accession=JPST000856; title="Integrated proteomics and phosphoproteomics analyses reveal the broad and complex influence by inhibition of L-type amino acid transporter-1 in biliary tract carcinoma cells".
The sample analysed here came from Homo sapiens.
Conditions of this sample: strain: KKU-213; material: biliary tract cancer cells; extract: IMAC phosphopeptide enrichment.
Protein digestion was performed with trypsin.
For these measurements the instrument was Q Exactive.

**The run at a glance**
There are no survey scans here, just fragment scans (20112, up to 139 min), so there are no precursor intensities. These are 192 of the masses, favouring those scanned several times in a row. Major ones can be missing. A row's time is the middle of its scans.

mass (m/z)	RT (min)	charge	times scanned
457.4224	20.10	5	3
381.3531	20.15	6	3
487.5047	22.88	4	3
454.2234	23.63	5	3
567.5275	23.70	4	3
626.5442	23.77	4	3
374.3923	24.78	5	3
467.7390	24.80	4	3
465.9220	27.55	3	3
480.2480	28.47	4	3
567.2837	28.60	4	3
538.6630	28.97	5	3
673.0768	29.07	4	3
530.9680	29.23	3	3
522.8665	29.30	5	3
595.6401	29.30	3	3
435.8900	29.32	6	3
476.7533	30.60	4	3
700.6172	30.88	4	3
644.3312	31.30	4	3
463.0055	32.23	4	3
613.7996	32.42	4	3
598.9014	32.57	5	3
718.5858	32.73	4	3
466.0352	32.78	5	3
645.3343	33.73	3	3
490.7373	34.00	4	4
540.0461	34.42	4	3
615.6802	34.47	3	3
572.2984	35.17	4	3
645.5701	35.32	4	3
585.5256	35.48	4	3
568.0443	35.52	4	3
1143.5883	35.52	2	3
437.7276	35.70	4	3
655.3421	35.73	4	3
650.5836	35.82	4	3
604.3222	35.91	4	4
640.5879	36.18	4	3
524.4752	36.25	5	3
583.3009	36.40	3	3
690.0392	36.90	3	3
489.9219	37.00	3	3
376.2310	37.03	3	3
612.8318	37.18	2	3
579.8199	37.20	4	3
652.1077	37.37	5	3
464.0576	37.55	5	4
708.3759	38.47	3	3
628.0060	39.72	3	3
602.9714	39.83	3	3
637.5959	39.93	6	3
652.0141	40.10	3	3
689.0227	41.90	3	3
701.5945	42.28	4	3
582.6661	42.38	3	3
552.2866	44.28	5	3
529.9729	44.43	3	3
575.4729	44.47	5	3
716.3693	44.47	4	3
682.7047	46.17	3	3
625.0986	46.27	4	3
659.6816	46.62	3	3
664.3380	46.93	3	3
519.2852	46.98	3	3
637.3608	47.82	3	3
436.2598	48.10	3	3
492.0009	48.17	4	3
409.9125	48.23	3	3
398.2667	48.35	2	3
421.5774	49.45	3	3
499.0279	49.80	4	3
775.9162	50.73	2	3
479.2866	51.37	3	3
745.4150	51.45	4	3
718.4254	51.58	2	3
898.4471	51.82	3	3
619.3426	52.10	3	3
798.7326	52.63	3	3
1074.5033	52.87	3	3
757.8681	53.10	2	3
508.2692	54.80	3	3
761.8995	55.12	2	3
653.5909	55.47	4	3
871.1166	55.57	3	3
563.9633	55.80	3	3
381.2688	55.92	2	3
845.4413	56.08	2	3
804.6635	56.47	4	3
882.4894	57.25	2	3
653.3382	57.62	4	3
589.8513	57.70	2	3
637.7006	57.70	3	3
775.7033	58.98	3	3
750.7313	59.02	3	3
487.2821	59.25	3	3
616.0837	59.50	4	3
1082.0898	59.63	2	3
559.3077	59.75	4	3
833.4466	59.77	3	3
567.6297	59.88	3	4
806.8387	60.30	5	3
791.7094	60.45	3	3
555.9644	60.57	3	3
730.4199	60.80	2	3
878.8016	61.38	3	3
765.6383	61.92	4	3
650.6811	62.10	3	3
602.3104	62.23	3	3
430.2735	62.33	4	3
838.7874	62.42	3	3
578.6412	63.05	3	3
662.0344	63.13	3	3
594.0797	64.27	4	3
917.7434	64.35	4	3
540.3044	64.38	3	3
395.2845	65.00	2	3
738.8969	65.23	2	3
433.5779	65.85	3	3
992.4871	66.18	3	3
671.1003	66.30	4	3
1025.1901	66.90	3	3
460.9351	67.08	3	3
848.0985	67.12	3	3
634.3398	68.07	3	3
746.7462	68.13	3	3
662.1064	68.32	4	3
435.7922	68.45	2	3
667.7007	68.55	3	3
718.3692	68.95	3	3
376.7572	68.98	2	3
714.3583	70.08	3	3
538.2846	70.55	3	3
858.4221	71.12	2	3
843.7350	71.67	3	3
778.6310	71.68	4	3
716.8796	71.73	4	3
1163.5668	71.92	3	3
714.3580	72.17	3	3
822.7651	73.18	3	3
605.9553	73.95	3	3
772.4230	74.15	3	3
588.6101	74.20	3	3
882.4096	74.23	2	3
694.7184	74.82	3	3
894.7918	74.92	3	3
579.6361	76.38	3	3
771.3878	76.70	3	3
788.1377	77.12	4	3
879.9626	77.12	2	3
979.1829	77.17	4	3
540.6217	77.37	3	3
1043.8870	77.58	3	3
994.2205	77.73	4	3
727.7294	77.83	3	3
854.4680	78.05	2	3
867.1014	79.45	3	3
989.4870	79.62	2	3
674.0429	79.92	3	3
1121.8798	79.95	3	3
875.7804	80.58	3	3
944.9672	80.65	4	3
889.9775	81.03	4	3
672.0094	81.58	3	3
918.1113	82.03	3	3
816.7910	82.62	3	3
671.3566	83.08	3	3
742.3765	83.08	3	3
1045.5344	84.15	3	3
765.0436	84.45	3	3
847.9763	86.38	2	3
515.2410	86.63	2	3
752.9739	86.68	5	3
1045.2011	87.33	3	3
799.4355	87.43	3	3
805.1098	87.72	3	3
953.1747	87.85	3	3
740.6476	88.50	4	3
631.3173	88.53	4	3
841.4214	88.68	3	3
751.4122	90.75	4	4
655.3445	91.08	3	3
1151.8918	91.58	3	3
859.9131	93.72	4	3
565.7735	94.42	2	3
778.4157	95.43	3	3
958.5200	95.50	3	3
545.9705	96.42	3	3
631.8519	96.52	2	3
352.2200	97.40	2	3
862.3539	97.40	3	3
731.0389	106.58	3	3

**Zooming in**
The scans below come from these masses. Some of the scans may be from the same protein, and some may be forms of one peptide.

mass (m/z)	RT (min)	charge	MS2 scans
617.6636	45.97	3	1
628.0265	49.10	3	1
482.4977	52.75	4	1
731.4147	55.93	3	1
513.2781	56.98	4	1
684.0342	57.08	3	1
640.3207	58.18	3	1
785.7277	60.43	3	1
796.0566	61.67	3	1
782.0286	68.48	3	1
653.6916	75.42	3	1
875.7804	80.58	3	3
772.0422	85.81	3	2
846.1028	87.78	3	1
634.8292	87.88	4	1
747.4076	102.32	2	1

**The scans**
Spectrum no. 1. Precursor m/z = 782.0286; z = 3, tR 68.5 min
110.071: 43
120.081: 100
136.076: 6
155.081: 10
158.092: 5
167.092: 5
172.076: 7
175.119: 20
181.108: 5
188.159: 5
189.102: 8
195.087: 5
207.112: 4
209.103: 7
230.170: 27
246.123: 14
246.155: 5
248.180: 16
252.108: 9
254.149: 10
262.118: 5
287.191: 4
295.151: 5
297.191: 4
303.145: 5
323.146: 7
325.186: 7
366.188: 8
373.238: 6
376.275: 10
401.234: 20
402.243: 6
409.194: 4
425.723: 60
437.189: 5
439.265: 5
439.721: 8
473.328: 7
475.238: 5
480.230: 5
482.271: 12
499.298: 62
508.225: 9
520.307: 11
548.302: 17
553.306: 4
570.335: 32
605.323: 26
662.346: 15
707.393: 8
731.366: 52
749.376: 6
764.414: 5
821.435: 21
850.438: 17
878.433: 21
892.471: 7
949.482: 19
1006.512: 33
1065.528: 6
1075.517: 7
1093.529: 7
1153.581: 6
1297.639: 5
Best hit: [TMT6plex]-GNFGGS[Phospho]FAGSFGGAGGHAPGVAR, 0.95
Protein: Heterogeneous nuclear ribonucleoprotein M (HNRNPM, P52272)
Ion assignments: 110.071 -> imm. H, 120.081 -> imm. F, 155.081 -> int(PG), 158.092 -> y1-NH3+, 167.092 -> int(GH-CO), 175.119 -> y1+, 181.108 -> int(HA-CO), 195.087 -> int(GH), 209.103 -> int(HA), 230.170 -> intact tag, 246.155 -> y2+, 252.108 -> int(GGH), 254.149 -> int(PGV), 262.118 -> int(NF), 287.191 -> b1+, 323.146 -> int(AGGH), 325.186 -> int(APGV), 373.238 -> a2+, 401.234 -> b2+, 402.243 -> y4+, 482.271 -> y5-NH3+, 499.298 -> y5+, 520.307 -> a3+, 548.302 -> b3+, 553.306 -> y6-NH3+, 570.335 -> y6+, 605.323 -> b4+, 662.346 -> b5+, 707.393 -> y7+, 731.366 -> b6-H3PO4+, 749.376 -> p-H3PO4+++, 764.414 -> y8+, 821.435 -> y9+, 878.433 -> b7-H3PO4+, 892.471 -> y10+, 1006.512 -> y12+, 1093.529 -> b10-H3PO4+, 1153.581 -> y13+, 1297.639 -> y15+

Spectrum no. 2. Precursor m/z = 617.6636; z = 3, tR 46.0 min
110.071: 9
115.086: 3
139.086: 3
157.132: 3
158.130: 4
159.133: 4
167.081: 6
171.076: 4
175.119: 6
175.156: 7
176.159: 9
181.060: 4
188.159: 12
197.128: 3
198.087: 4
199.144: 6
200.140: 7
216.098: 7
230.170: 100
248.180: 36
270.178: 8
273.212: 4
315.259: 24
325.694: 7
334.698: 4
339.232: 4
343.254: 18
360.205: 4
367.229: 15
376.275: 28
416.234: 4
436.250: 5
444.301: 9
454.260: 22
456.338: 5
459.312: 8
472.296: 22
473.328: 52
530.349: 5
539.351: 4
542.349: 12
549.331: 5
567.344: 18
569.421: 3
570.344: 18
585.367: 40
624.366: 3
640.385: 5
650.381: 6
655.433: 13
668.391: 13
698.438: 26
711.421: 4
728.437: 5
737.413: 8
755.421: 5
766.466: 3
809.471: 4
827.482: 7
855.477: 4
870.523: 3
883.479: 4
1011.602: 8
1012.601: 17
Best hit: [TMT6plex]-HSLTSQSQIS[Phospho]PK[TMT6plex], 0.99
Protein: Caprin-2 (CAPRIN2, Q6IMN6)
Ion assignments: 110.071 -> imm. H, 230.170 -> intact tag, 325.694 -> b4-H2O++, 334.698 -> b4++, 339.232 -> a1+, 367.229 -> b1+, 376.275 -> y1+, 436.250 -> b2-H2O+, 454.260 -> b2+, 473.328 -> y2+, 539.351 -> a3+, 542.349 -> y3-H3PO4+, 549.331 -> b3-H2O+, 567.344 -> b3+, 650.381 -> b4-H2O+, 655.433 -> y4-H3PO4+, 668.391 -> b4+, 737.413 -> b5-H2O+, 755.421 -> b5+, 870.523 -> y6-H3PO4+, 883.479 -> b6+

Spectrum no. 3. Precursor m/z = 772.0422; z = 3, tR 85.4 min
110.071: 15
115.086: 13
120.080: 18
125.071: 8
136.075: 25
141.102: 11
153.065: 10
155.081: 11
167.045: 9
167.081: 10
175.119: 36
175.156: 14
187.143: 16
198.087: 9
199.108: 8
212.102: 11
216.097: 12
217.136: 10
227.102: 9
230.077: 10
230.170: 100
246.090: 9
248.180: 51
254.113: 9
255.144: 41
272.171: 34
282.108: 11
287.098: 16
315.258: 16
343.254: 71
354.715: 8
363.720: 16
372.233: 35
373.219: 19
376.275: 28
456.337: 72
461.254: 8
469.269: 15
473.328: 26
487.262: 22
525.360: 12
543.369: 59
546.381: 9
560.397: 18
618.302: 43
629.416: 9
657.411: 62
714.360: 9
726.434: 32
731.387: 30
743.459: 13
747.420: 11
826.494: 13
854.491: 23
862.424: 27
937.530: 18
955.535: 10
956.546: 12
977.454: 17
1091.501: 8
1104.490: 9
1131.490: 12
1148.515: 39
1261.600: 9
Best hit: [TMT6plex]-LLSNS[Phospho]QTLGNDMLMNTPR, 0.98
Protein: TIMELESS-interacting protein (TIPIN, Q9BVW5)
Ion assignments: 175.119 -> y1+, 198.087 -> int(NT-H2O), 199.108 -> int(TP), 216.097 -> int(NT), 230.077 -> int(ND), 230.170 -> intact tag, 246.090 -> int(MN), 255.144 -> y2-NH3+, 272.171 -> y2+, 287.098 -> int(GND), 315.258 -> a1+, 343.254 -> b1+, 373.219 -> y3+, 456.337 -> b2+, 487.262 -> y4+, 525.360 -> b3-H2O+, 543.369 -> b3+, 618.302 -> y5+, 629.416 -> a4+, 657.411 -> b4+, 714.360 -> y6-NH3+, 726.434 -> b5-H3PO4+, 731.387 -> y6+, 854.491 -> b6-H3PO4+, 862.424 -> y7+, 955.535 -> b7-H3PO4+, 956.546 -> b7-H3PO4+ isotope, 977.454 -> y8+, 1091.501 -> y9+, 1131.490 -> y10-NH3+, 1148.515 -> y10+, 1261.600 -> y11+

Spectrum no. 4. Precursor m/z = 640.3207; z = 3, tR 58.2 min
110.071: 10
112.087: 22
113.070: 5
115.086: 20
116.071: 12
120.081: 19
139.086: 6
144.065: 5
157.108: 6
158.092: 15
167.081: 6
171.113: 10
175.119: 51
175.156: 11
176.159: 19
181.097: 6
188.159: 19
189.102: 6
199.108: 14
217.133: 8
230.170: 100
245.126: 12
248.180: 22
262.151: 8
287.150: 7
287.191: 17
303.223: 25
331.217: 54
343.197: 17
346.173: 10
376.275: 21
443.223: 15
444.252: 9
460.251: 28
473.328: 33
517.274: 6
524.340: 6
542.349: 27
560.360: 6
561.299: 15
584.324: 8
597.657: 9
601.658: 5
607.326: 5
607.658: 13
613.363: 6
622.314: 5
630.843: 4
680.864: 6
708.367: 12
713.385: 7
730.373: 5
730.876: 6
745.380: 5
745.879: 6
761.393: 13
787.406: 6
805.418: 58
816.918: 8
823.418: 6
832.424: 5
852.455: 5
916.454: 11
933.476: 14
Best hit: [TMT6plex]-TPSS[Phospho]FRQPFTPTSR isolated at M+1, 0.50 / [TMT6plex]-TPS[Phospho]SFRQPFTPTSR isolated at M+1, 0.45
Protein: Nuclear pore complex protein Nup107 (NUP107, P57740)
Ion assignments (best match): 112.087 -> imm. R-NH3, 120.081 -> imm. F, 157.108 -> y1-H2O+, 158.092 -> y1-NH3+, 171.113 -> int(TP-CO), 175.119 -> y1+, 181.097 -> int(TP-H2O), 199.108 -> int(TP), 230.170 -> intact tag, 245.126 -> y2-NH3+, 262.151 -> y2+, 303.223 -> a1+, 331.217 -> b1+, 346.173 -> y3-NH3+, 443.223 -> y4-NH3+, 444.252 -> b6-H3PO4++, 460.251 -> y4+, 561.299 -> y5+, 584.324 -> b4-H3PO4+, 607.326 -> p-H3PO4+++, 607.658 -> p-H3PO4+++ isotope, 680.864 -> b10-H3PO4++, 708.367 -> y6+, 745.380 -> y13-H3PO4++, 745.879 -> y13-H3PO4++ isotope, 787.406 -> y7-H2O+, 805.418 -> y7+, 916.454 -> y8-NH3+, 933.476 -> y8+

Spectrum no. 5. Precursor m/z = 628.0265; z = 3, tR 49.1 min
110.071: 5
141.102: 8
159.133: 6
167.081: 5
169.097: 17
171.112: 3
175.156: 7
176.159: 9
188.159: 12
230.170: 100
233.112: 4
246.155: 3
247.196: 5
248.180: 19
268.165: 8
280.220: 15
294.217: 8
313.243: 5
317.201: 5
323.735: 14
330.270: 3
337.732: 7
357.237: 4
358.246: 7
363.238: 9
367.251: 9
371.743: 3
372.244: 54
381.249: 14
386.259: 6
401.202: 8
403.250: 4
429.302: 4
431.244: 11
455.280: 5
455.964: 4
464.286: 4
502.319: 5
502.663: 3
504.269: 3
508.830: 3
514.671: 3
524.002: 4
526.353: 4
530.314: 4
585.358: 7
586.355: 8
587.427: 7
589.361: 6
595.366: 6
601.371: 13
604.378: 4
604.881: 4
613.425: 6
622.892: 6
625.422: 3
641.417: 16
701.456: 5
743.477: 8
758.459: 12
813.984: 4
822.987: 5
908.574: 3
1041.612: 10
Best hit: [TMT6plex]-K[TMT6plex]SS[Phospho]PSVK[TMT6plex]PAVD, 0.98
Protein: Anamorsin (CIAPIN1, Q6FI81)
Ion assignments: 230.170 -> intact tag, 233.112 -> y2+, 268.165 -> int(PAV), 294.217 -> b1++, 337.732 -> b2++, 372.244 -> b3-H3PO4++, 401.202 -> y4+, 464.286 -> b5-H3PO4++, 504.269 -> b5-H2O++, 526.353 -> int(K[TMT6plex]PA), 587.427 -> b1+, 595.366 -> p-H3PO4+++, 625.422 -> int(VK[TMT6plex]PA), 641.417 -> int(PSVK[TMT6plex]), 743.477 -> b3-H3PO4+, 758.459 -> y5+, 1041.612 -> y8+

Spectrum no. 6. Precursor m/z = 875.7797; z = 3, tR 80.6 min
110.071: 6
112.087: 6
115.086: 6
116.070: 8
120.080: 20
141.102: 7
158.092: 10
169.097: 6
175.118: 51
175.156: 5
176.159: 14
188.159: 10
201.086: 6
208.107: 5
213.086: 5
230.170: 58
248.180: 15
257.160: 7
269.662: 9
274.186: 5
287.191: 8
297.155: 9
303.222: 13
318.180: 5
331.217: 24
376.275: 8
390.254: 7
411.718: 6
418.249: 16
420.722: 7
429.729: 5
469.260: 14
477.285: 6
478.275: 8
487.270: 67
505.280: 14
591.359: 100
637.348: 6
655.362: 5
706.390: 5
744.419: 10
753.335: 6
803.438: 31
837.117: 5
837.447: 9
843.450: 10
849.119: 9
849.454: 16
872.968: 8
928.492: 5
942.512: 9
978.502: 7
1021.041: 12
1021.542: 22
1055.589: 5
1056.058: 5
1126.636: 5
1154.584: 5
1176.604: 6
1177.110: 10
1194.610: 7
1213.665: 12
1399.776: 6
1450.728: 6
Best hit: [TMT6plex]-TSS[Phospho]PAQGAEASVSALRPDLGFVR, 0.99
Protein: Plasmolipin (PLLP, Q9Y342)
Ion assignments: 112.087 -> imm. R-NH3, 120.080 -> imm. F, 141.102 -> int(PA-CO), 158.092 -> y1-NH3+, 169.097 -> int(PA), 175.118 -> y1+, 201.086 -> int(AE), 213.086 -> int(PD), 230.170 -> intact tag, 257.160 -> y2-NH3+, 274.186 -> y2+, 297.155 -> int(PAQ), 303.222 -> a1+, 318.180 -> int(LGF), 331.217 -> b1+, 390.254 -> a2+, 418.249 -> b2+, 478.275 -> y4+, 487.270 -> b3-H3PO4+, 591.359 -> y5+, 655.362 -> b5-H3PO4+, 706.390 -> y6+, 744.419 -> y14++, 753.335 -> b5+, 803.438 -> y7+, 872.968 -> y17++, 928.492 -> y18-NH3++, 942.512 -> y8-NH3+, 1021.041 -> y20++, 1021.542 -> y20++ isotope, 1055.589 -> y9-NH3+, 1126.636 -> y10-NH3+, 1177.110 -> b22-H3PO4++, 1213.665 -> y11-NH3+, 1399.776 -> y13-NH3+

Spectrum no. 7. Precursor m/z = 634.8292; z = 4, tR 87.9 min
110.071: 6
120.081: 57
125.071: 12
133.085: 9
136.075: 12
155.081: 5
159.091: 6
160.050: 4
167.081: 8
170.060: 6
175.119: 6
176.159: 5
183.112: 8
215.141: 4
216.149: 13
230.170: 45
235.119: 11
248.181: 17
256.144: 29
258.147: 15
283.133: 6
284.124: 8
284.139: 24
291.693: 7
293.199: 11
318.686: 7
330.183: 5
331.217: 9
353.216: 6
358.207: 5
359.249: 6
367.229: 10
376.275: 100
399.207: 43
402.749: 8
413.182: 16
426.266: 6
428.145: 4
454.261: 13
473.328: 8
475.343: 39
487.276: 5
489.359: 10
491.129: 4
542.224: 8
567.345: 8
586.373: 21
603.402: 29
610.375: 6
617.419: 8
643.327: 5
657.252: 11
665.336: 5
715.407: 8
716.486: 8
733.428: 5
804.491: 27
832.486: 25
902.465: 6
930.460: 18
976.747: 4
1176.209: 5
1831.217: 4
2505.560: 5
Best hit: [TMT6plex]-HSLS[Phospho]PVPWEEDSFLQVK[TMT6plex], 0.99
Protein: Zinc finger and SCAN domain-containing protein 22 (ZSCAN22, P10073)
Ion assignments: 110.071 -> imm. H, 120.081 -> imm. F, 159.091 -> imm. W, 230.170 -> intact tag, 256.144 -> int(PW-CO), 284.139 -> int(PW), 318.686 -> b4-H3PO4++, 359.249 -> y1-NH3+, 367.229 -> b1+, 376.275 -> y1+, 413.182 -> int(PWE), 426.266 -> a2+, 454.261 -> b2+, 475.343 -> y2+, 542.224 -> int(PWEE), 567.345 -> b3+, 586.373 -> y3-NH3+, 603.402 -> y3+, 657.252 -> int(PWEED), 716.486 -> y4+, 832.486 -> b6-H3PO4+, 902.465 -> a6+, 930.460 -> b6+

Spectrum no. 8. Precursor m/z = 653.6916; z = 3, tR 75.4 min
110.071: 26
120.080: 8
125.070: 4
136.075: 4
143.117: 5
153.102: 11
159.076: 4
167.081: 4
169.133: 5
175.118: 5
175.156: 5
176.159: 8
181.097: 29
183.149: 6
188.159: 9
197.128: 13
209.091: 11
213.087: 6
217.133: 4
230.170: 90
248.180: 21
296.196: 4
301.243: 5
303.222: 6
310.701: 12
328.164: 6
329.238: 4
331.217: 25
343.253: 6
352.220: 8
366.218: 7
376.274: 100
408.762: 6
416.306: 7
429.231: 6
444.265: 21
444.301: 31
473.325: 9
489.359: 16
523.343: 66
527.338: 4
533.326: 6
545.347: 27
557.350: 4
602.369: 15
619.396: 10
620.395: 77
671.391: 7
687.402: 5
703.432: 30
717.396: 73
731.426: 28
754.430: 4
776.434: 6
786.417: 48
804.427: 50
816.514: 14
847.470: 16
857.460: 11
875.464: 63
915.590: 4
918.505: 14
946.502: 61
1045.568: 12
Best hit: [TMT6plex]-TITGN[Deamidated]S[Phospho]AAVITPFK[TMT6plex], 0.70 / anything else, 0.30
Protein: Nucleolar and spindle-associated protein 1 (NUSAP1, Q9BXS6), if the peptide is right
Ion assignments: 120.080 -> imm. F, 159.076 -> int(TG), 230.170 -> intact tag, 303.222 -> a1+, 310.701 -> y3++, 331.217 -> b1+, 352.220 -> y4-H2O++, 376.274 -> y1+, 408.762 -> y5-H2O++, 416.306 -> a2+, 444.301 -> b2+, 523.343 -> y2+, 527.338 -> b3-H2O+, 545.347 -> b3+, 602.369 -> b4+, 620.395 -> y3+, 703.432 -> y4-H2O+, 717.396 -> b5+, 786.417 -> b6-H3PO4+, 816.514 -> y5-H2O+, 857.460 -> b7-H3PO4+, 915.590 -> y6-H2O+

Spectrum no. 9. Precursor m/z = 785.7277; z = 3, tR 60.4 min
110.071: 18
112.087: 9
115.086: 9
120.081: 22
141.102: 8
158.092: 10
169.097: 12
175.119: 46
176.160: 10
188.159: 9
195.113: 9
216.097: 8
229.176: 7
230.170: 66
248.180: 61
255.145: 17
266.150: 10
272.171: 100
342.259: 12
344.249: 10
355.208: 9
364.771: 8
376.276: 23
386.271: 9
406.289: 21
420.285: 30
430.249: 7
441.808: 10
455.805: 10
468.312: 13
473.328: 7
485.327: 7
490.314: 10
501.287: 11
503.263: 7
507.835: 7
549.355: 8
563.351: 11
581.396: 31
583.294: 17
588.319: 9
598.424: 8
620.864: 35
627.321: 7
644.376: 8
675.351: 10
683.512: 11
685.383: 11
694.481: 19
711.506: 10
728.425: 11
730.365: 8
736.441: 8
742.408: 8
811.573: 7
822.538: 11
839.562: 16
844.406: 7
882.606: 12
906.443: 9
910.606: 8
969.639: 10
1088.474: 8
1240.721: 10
Best hit: [TMT6plex]-RVLLQASQDENFGNTT[Phospho]PR, 0.95
Protein: Nuclear pore complex protein Nup107 (NUP107, P57740)
Ion assignments: 112.087 -> imm. R-NH3, 120.081 -> imm. F, 158.092 -> y1-NH3+, 175.119 -> y1+, 216.097 -> int(SQ), 230.170 -> intact tag, 255.145 -> y2-NH3+, 272.171 -> y2+, 355.208 -> y3-H3PO4+, 386.271 -> b1+, 420.285 -> b5++, 455.805 -> b6++, 468.312 -> b2-NH3+, 490.314 -> b7-H2O++, 563.351 -> b8++, 581.396 -> b3-NH3+, 598.424 -> b3+, 620.864 -> b9++, 627.321 -> y6-H3PO4+, 683.512 -> a4+, 685.383 -> b10++, 694.481 -> b4-NH3+, 711.506 -> b4+, 742.408 -> b11++, 811.573 -> a5+, 822.538 -> b5-NH3+, 839.562 -> b5+, 882.606 -> a6+, 910.606 -> b6+, 1240.721 -> b9+

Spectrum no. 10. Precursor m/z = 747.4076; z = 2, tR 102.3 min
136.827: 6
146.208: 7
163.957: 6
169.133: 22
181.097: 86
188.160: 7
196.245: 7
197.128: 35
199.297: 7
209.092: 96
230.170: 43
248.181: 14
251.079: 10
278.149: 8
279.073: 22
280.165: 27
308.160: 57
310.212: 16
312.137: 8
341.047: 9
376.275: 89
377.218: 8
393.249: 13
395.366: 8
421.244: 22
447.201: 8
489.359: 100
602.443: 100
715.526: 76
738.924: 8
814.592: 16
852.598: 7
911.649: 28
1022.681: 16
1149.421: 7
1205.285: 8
Best hit: [Acetyl]-MMPT[Phospho]PVILLK[TMT6plex], 0.99
Protein: T-complex protein 1 subunit eta (CCT7, Q99832)
Ion assignments: 169.133 -> int(PV-CO), 197.128 -> int(PV), 230.170 -> intact tag, 251.079 -> int(PT[Phospho]-CO), 279.073 -> int(PT[Phospho]), 310.212 -> int(PVI), 376.275 -> y1+, 489.359 -> y2+, 602.443 -> y3+, 715.526 -> y4+, 814.592 -> y5+, 911.649 -> y6+

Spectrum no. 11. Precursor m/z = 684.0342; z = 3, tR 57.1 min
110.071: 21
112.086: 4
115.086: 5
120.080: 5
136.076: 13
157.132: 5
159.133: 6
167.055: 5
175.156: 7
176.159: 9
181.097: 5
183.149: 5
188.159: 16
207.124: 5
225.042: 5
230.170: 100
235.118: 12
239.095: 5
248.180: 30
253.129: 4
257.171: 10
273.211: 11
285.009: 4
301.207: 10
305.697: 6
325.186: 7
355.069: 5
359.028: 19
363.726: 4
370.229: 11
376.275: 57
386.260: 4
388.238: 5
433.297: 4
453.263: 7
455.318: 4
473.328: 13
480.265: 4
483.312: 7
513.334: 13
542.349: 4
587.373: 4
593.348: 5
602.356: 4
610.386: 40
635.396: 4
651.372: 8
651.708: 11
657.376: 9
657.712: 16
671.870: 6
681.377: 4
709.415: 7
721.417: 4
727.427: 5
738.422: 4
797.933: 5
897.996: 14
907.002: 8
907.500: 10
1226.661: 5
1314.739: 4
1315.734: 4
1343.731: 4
Best hit: [TMT6plex]-ASLS[Phospho]RPLNYEPHK[TMT6plex], 0.70 / [TMT6plex]-AS[Phospho]LSRPLNYEPHK[TMT6plex], 0.25
Protein: Nucleolar and spindle-associated protein 1 (NUSAP1, Q9BXS6)
Ion assignments (best match): 110.071 -> imm. H, 112.086 -> imm. R-NH3, 136.076 -> imm. Y, 230.170 -> intact tag, 257.171 -> y2++, 273.211 -> a1+, 301.207 -> b1+, 305.697 -> y3++, 325.186 -> int(PLN), 363.726 -> b5-H3PO4++, 370.229 -> b2-H2O+, 376.275 -> y1+, 388.238 -> b2+, 473.328 -> a3+, 483.312 -> b3-H2O+, 513.334 -> y2+, 610.386 -> y3+, 651.372 -> p-H3PO4+++, 651.708 -> p-H3PO4+++ isotope, 671.870 -> b10-H3PO4++, 721.417 -> y4-H2O+, 1226.661 -> y8+

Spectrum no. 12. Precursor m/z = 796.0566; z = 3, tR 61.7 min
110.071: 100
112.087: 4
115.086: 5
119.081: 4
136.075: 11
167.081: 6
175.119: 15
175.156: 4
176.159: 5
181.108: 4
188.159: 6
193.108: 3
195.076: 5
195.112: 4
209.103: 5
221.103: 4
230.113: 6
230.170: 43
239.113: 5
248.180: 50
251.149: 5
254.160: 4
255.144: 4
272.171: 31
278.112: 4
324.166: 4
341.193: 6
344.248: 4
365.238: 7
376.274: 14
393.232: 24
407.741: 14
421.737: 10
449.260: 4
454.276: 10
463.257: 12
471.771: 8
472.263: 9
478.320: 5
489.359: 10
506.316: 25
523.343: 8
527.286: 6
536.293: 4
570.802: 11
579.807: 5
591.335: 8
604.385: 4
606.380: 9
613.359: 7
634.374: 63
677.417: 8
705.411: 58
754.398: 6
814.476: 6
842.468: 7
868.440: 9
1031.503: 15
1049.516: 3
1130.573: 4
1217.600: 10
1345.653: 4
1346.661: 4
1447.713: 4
Best hit: [TMT6plex]-YLQAHTQSVYNYHLS[Phospho]PR, 0.99
Protein: ETS domain-containing transcription factor ERF (ERF, P50548)
Ion assignments: 110.071 -> imm. H, 112.087 -> imm. R-NH3, 136.075 -> imm. Y, 175.119 -> y1+, 181.108 -> int(AH-CO), 209.103 -> int(AH), 221.103 -> int(HT-H2O), 230.113 -> int(TQ), 230.170 -> intact tag, 239.113 -> int(HT), 251.149 -> int(HL), 254.160 -> y2-H2O+, 255.144 -> y2-NH3+, 272.171 -> y2+, 278.112 -> int(YN), 341.193 -> y3-H3PO4+, 365.238 -> a1+, 393.232 -> b1+, 421.737 -> b5++, 454.276 -> y4-H3PO4+, 463.257 -> b6-H2O++, 472.263 -> b6++, 478.320 -> a2+, 506.316 -> b2+, 527.286 -> b7-H2O++, 536.293 -> b7++, 570.802 -> b8-H2O++, 579.807 -> b8++, 591.335 -> y5-H3PO4+, 606.380 -> a3+, 634.374 -> b3+, 677.417 -> a4+, 705.411 -> b4+, 754.398 -> y6-H3PO4+, 814.476 -> a5+, 842.468 -> b5+, 868.440 -> y7-H3PO4+, 1031.503 -> y8-H3PO4+, 1130.573 -> y9-H3PO4+, 1217.600 -> y10-H3PO4+, 1345.653 -> y11-H3PO4+, 1346.661 -> y11-H3PO4+ isotope

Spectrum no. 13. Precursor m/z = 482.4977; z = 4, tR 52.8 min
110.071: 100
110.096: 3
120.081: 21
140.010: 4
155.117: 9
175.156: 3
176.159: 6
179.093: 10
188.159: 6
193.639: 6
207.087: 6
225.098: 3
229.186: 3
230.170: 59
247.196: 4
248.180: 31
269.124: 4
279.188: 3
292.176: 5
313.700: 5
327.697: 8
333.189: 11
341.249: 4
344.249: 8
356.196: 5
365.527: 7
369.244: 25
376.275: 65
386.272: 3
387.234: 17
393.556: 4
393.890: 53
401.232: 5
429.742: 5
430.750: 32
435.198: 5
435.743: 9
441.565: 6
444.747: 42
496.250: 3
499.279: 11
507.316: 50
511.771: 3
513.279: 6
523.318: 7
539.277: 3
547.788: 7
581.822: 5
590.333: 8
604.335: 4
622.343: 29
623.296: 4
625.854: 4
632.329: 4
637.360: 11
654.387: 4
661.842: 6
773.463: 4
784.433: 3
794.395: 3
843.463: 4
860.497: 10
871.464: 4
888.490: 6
Best hit: [TMT6plex]-RPGNFSHS[Phospho]LDMK[TMT6plex], 0.98
Protein: Acetyl-coenzyme A transporter 1 (SLC33A1, O00400)
Ion assignments: 110.071 -> imm. H, 120.081 -> imm. F, 193.639 -> b1++, 207.087 -> int(SH-H2O), 225.098 -> int(SH), 230.170 -> intact tag, 269.124 -> int(PGN), 327.697 -> b4++, 376.275 -> y1+, 386.272 -> b1+, 401.232 -> b5++, 435.743 -> b6-H2O++, 444.747 -> b6++, 507.316 -> y2+, 513.279 -> b7++, 523.318 -> b3-NH3+, 547.788 -> b8-H3PO4++, 604.335 -> y3-H2O+, 622.343 -> y3+, 637.360 -> b4-NH3+, 654.387 -> b4+, 661.842 -> b10-H3PO4++, 784.433 -> b5-NH3+, 860.497 -> a6+, 871.464 -> b6-NH3+, 888.490 -> b6+

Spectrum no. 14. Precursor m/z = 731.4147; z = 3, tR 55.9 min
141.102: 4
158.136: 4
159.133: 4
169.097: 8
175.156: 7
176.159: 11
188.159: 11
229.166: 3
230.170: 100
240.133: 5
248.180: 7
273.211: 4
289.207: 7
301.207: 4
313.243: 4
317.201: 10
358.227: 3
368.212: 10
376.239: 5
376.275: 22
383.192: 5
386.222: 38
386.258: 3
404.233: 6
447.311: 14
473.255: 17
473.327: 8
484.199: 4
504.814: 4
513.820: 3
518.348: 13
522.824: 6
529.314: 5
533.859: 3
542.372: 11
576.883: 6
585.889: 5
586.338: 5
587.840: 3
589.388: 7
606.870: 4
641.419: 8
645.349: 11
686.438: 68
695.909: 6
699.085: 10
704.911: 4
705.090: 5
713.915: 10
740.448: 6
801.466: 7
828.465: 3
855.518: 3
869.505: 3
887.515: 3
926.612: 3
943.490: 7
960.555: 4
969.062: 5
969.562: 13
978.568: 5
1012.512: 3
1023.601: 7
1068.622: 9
Best hit: [TMT6plex]-SS[Phospho]PSVK[TMT6plex]PAVDPAAAK[TMT6plex], 0.65 / [TMT6plex]-SSPS[Phospho]VK[TMT6plex]PAVDPAAAK[TMT6plex], 0.30
Protein: Anamorsin (CIAPIN1, Q6FI81)
Ion assignments (best match): 230.170 -> intact tag, 240.133 -> int(PAA), 289.207 -> a1+, 317.201 -> b1+, 376.275 -> y1+, 383.192 -> int(PAVD), 386.222 -> b2-H3PO4+, 447.311 -> y2+, 484.199 -> b2+, 513.820 -> b6-H3PO4++, 518.348 -> y3+, 589.388 -> y4+, 641.419 -> int(PSVK[TMT6plex]), 686.438 -> y5+, 704.911 -> b10-H3PO4++, 801.466 -> y6+, 1068.622 -> y9+

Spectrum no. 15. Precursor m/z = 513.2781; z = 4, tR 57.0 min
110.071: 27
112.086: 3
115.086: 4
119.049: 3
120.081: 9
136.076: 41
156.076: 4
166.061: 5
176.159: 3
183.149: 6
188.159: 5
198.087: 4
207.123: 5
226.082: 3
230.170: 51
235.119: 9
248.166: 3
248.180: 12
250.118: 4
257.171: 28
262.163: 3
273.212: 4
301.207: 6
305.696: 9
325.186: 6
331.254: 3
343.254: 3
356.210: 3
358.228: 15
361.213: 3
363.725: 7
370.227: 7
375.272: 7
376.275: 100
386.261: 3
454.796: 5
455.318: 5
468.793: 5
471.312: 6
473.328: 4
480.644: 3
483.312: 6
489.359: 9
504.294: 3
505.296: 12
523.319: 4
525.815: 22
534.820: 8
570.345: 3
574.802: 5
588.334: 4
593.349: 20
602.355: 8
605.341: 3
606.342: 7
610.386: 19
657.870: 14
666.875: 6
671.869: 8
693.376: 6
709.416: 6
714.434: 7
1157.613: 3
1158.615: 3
Best hit: [TMT6plex]-AS[Phospho]LSRPLNYEPHK[TMT6plex], 0.90 / [TMT6plex]-ASLS[Phospho]RPLNYEPHK[TMT6plex], 0.05
Protein: Nucleolar and spindle-associated protein 1 (NUSAP1, Q9BXS6)
Ion assignments (best match): 110.071 -> imm. H, 112.086 -> imm. R-NH3, 136.076 -> imm. Y, 207.123 -> int(PH-CO), 230.170 -> intact tag, 235.119 -> int(PH), 257.171 -> y2++, 273.212 -> a1+, 301.207 -> b1+, 305.696 -> y3++, 325.186 -> int(PLN), 361.213 -> y4-H2O++, 363.725 -> b5-H3PO4++, 370.227 -> b2-H3PO4+, 376.275 -> y1+, 468.793 -> b7-H3PO4++, 483.312 -> b3-H3PO4+, 525.815 -> b8-H3PO4++, 570.345 -> b4-H3PO4+, 574.802 -> b8++, 610.386 -> y3+, 671.869 -> b10-H3PO4++

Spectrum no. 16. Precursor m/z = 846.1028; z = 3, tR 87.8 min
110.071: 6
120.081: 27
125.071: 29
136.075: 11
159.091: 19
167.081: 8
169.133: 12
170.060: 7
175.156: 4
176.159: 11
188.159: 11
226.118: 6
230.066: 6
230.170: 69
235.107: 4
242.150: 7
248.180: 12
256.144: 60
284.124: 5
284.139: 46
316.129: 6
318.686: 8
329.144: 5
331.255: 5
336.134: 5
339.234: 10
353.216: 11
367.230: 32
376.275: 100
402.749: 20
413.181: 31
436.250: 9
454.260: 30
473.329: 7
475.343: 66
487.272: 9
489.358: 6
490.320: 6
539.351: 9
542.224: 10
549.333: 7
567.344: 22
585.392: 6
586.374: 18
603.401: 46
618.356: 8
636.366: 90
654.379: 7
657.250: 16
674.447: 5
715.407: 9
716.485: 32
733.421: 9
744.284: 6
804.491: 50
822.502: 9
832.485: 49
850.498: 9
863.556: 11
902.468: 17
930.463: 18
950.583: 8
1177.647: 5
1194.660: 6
The same neutral mass as scan 7, at another charge and at about the same time. The peaks in common include that scan's b1+, b2+, b3+, b6+, y1+, y2+, y3+ and y4+.
Best hit: [TMT6plex]-HSLS[Phospho]PVPWEEDSFLQVK[TMT6plex], 0.99
Protein: Zinc finger and SCAN domain-containing protein 22 (ZSCAN22, P10073)
Ion assignments: 110.071 -> imm. H, 120.081 -> imm. F, 159.091 -> imm. W, 230.170 -> intact tag, 235.107 -> int(SF), 242.150 -> int(LQ), 256.144 -> int(PW-CO), 284.139 -> int(PW), 316.129 -> int(WE), 318.686 -> b4-H3PO4++, 339.234 -> a1+, 367.230 -> b1+, 376.275 -> y1+, 413.181 -> int(PWE), 436.250 -> b2-H2O+, 454.260 -> b2+, 475.343 -> y2+, 539.351 -> a3+, 542.224 -> int(PWEE), 549.333 -> b3-H2O+, 567.344 -> b3+, 585.392 -> y3-H2O+, 586.374 -> y3-NH3+, 603.401 -> y3+, 636.366 -> b4-H3PO4+, 657.250 -> int(PWEED), 716.485 -> y4+, 733.421 -> b5-H3PO4+, 744.284 -> int(PWEEDS), 832.485 -> b6-H3PO4+, 863.556 -> y5+, 902.468 -> a6+, 930.463 -> b6+, 950.583 -> y6+, 1194.660 -> y8+

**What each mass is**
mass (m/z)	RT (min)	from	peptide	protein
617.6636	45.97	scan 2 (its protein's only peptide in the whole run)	[TMT6plex]-HSLTSQSQIS[Phospho]PK[TMT6plex]	CAPRIN2 (rests on one peptide)
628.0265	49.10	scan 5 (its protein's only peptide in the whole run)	[TMT6plex]-K[TMT6plex]SS[Phospho]PSVK[TMT6plex]PAVD	CIAPIN1 (rests on one peptide)
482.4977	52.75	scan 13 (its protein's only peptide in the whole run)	[TMT6plex]-RPGNFSHS[Phospho]LDMK[TMT6plex]	SLC33A1 (rests on one peptide)
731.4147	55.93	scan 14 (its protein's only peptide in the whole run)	[TMT6plex]-SS[Phospho]PSVK[TMT6plex]PAVDPAAAK[TMT6plex] (site uncertain)	CIAPIN1 (rests on one peptide)
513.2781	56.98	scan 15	[TMT6plex]-AS[Phospho]LSRPLNYEPHK[TMT6plex] (site uncertain)	NUSAP1
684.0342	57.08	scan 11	[TMT6plex]-ASLS[Phospho]RPLNYEPHK[TMT6plex] (site uncertain)	NUSAP1
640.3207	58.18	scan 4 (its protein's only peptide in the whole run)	[TMT6plex]-TPSS[Phospho]FRQPFTPTSR isolated at M+1 (site uncertain)	NUP107 (rests on one peptide)
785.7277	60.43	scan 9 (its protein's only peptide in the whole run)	[TMT6plex]-RVLLQASQDENFGNTT[Phospho]PR	NUP107 (rests on one peptide)
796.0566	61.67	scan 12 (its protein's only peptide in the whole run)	[TMT6plex]-YLQAHTQSVYNYHLS[Phospho]PR	ERF (rests on one peptide)
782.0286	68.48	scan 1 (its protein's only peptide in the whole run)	[TMT6plex]-GNFGGS[Phospho]FAGSFGGAGGHAPGVAR	HNRNPM (rests on one peptide)
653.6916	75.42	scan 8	[TMT6plex]-TITGN[Deamidated]S[Phospho]AAVITPFK[TMT6plex] (uncertain)	NUSAP1, if the peptide is right
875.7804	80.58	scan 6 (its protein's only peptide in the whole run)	[TMT6plex]-TSS[Phospho]PAQGAEASVSALRPDLGFVR	PLLP (rests on one peptide)
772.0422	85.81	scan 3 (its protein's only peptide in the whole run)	[TMT6plex]-LLSNS[Phospho]QTLGNDMLMNTPR	TIPIN (rests on one peptide)
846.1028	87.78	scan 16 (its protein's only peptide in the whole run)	[TMT6plex]-HSLS[Phospho]PVPWEEDSFLQVK[TMT6plex]	ZSCAN22 (rests on one peptide)
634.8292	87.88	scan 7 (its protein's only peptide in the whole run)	[TMT6plex]-HSLS[Phospho]PVPWEEDSFLQVK[TMT6plex]	ZSCAN22 (rests on one peptide)
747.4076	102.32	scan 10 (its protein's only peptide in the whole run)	[Acetyl]-MMPT[Phospho]PVILLK[TMT6plex]	CCT7 (rests on one peptide)

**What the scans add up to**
- Scans 4 and 9: 2 peptides of Nuclear pore complex protein Nup107 (NUP107, P57740). These scans cover residues 31-48 and 55-68 of its 925 residues.
- Scans 5 and 14: 2 peptides of Anamorsin (CIAPIN1, Q6FI81). These scans cover residues 181-196 of its 312 residues.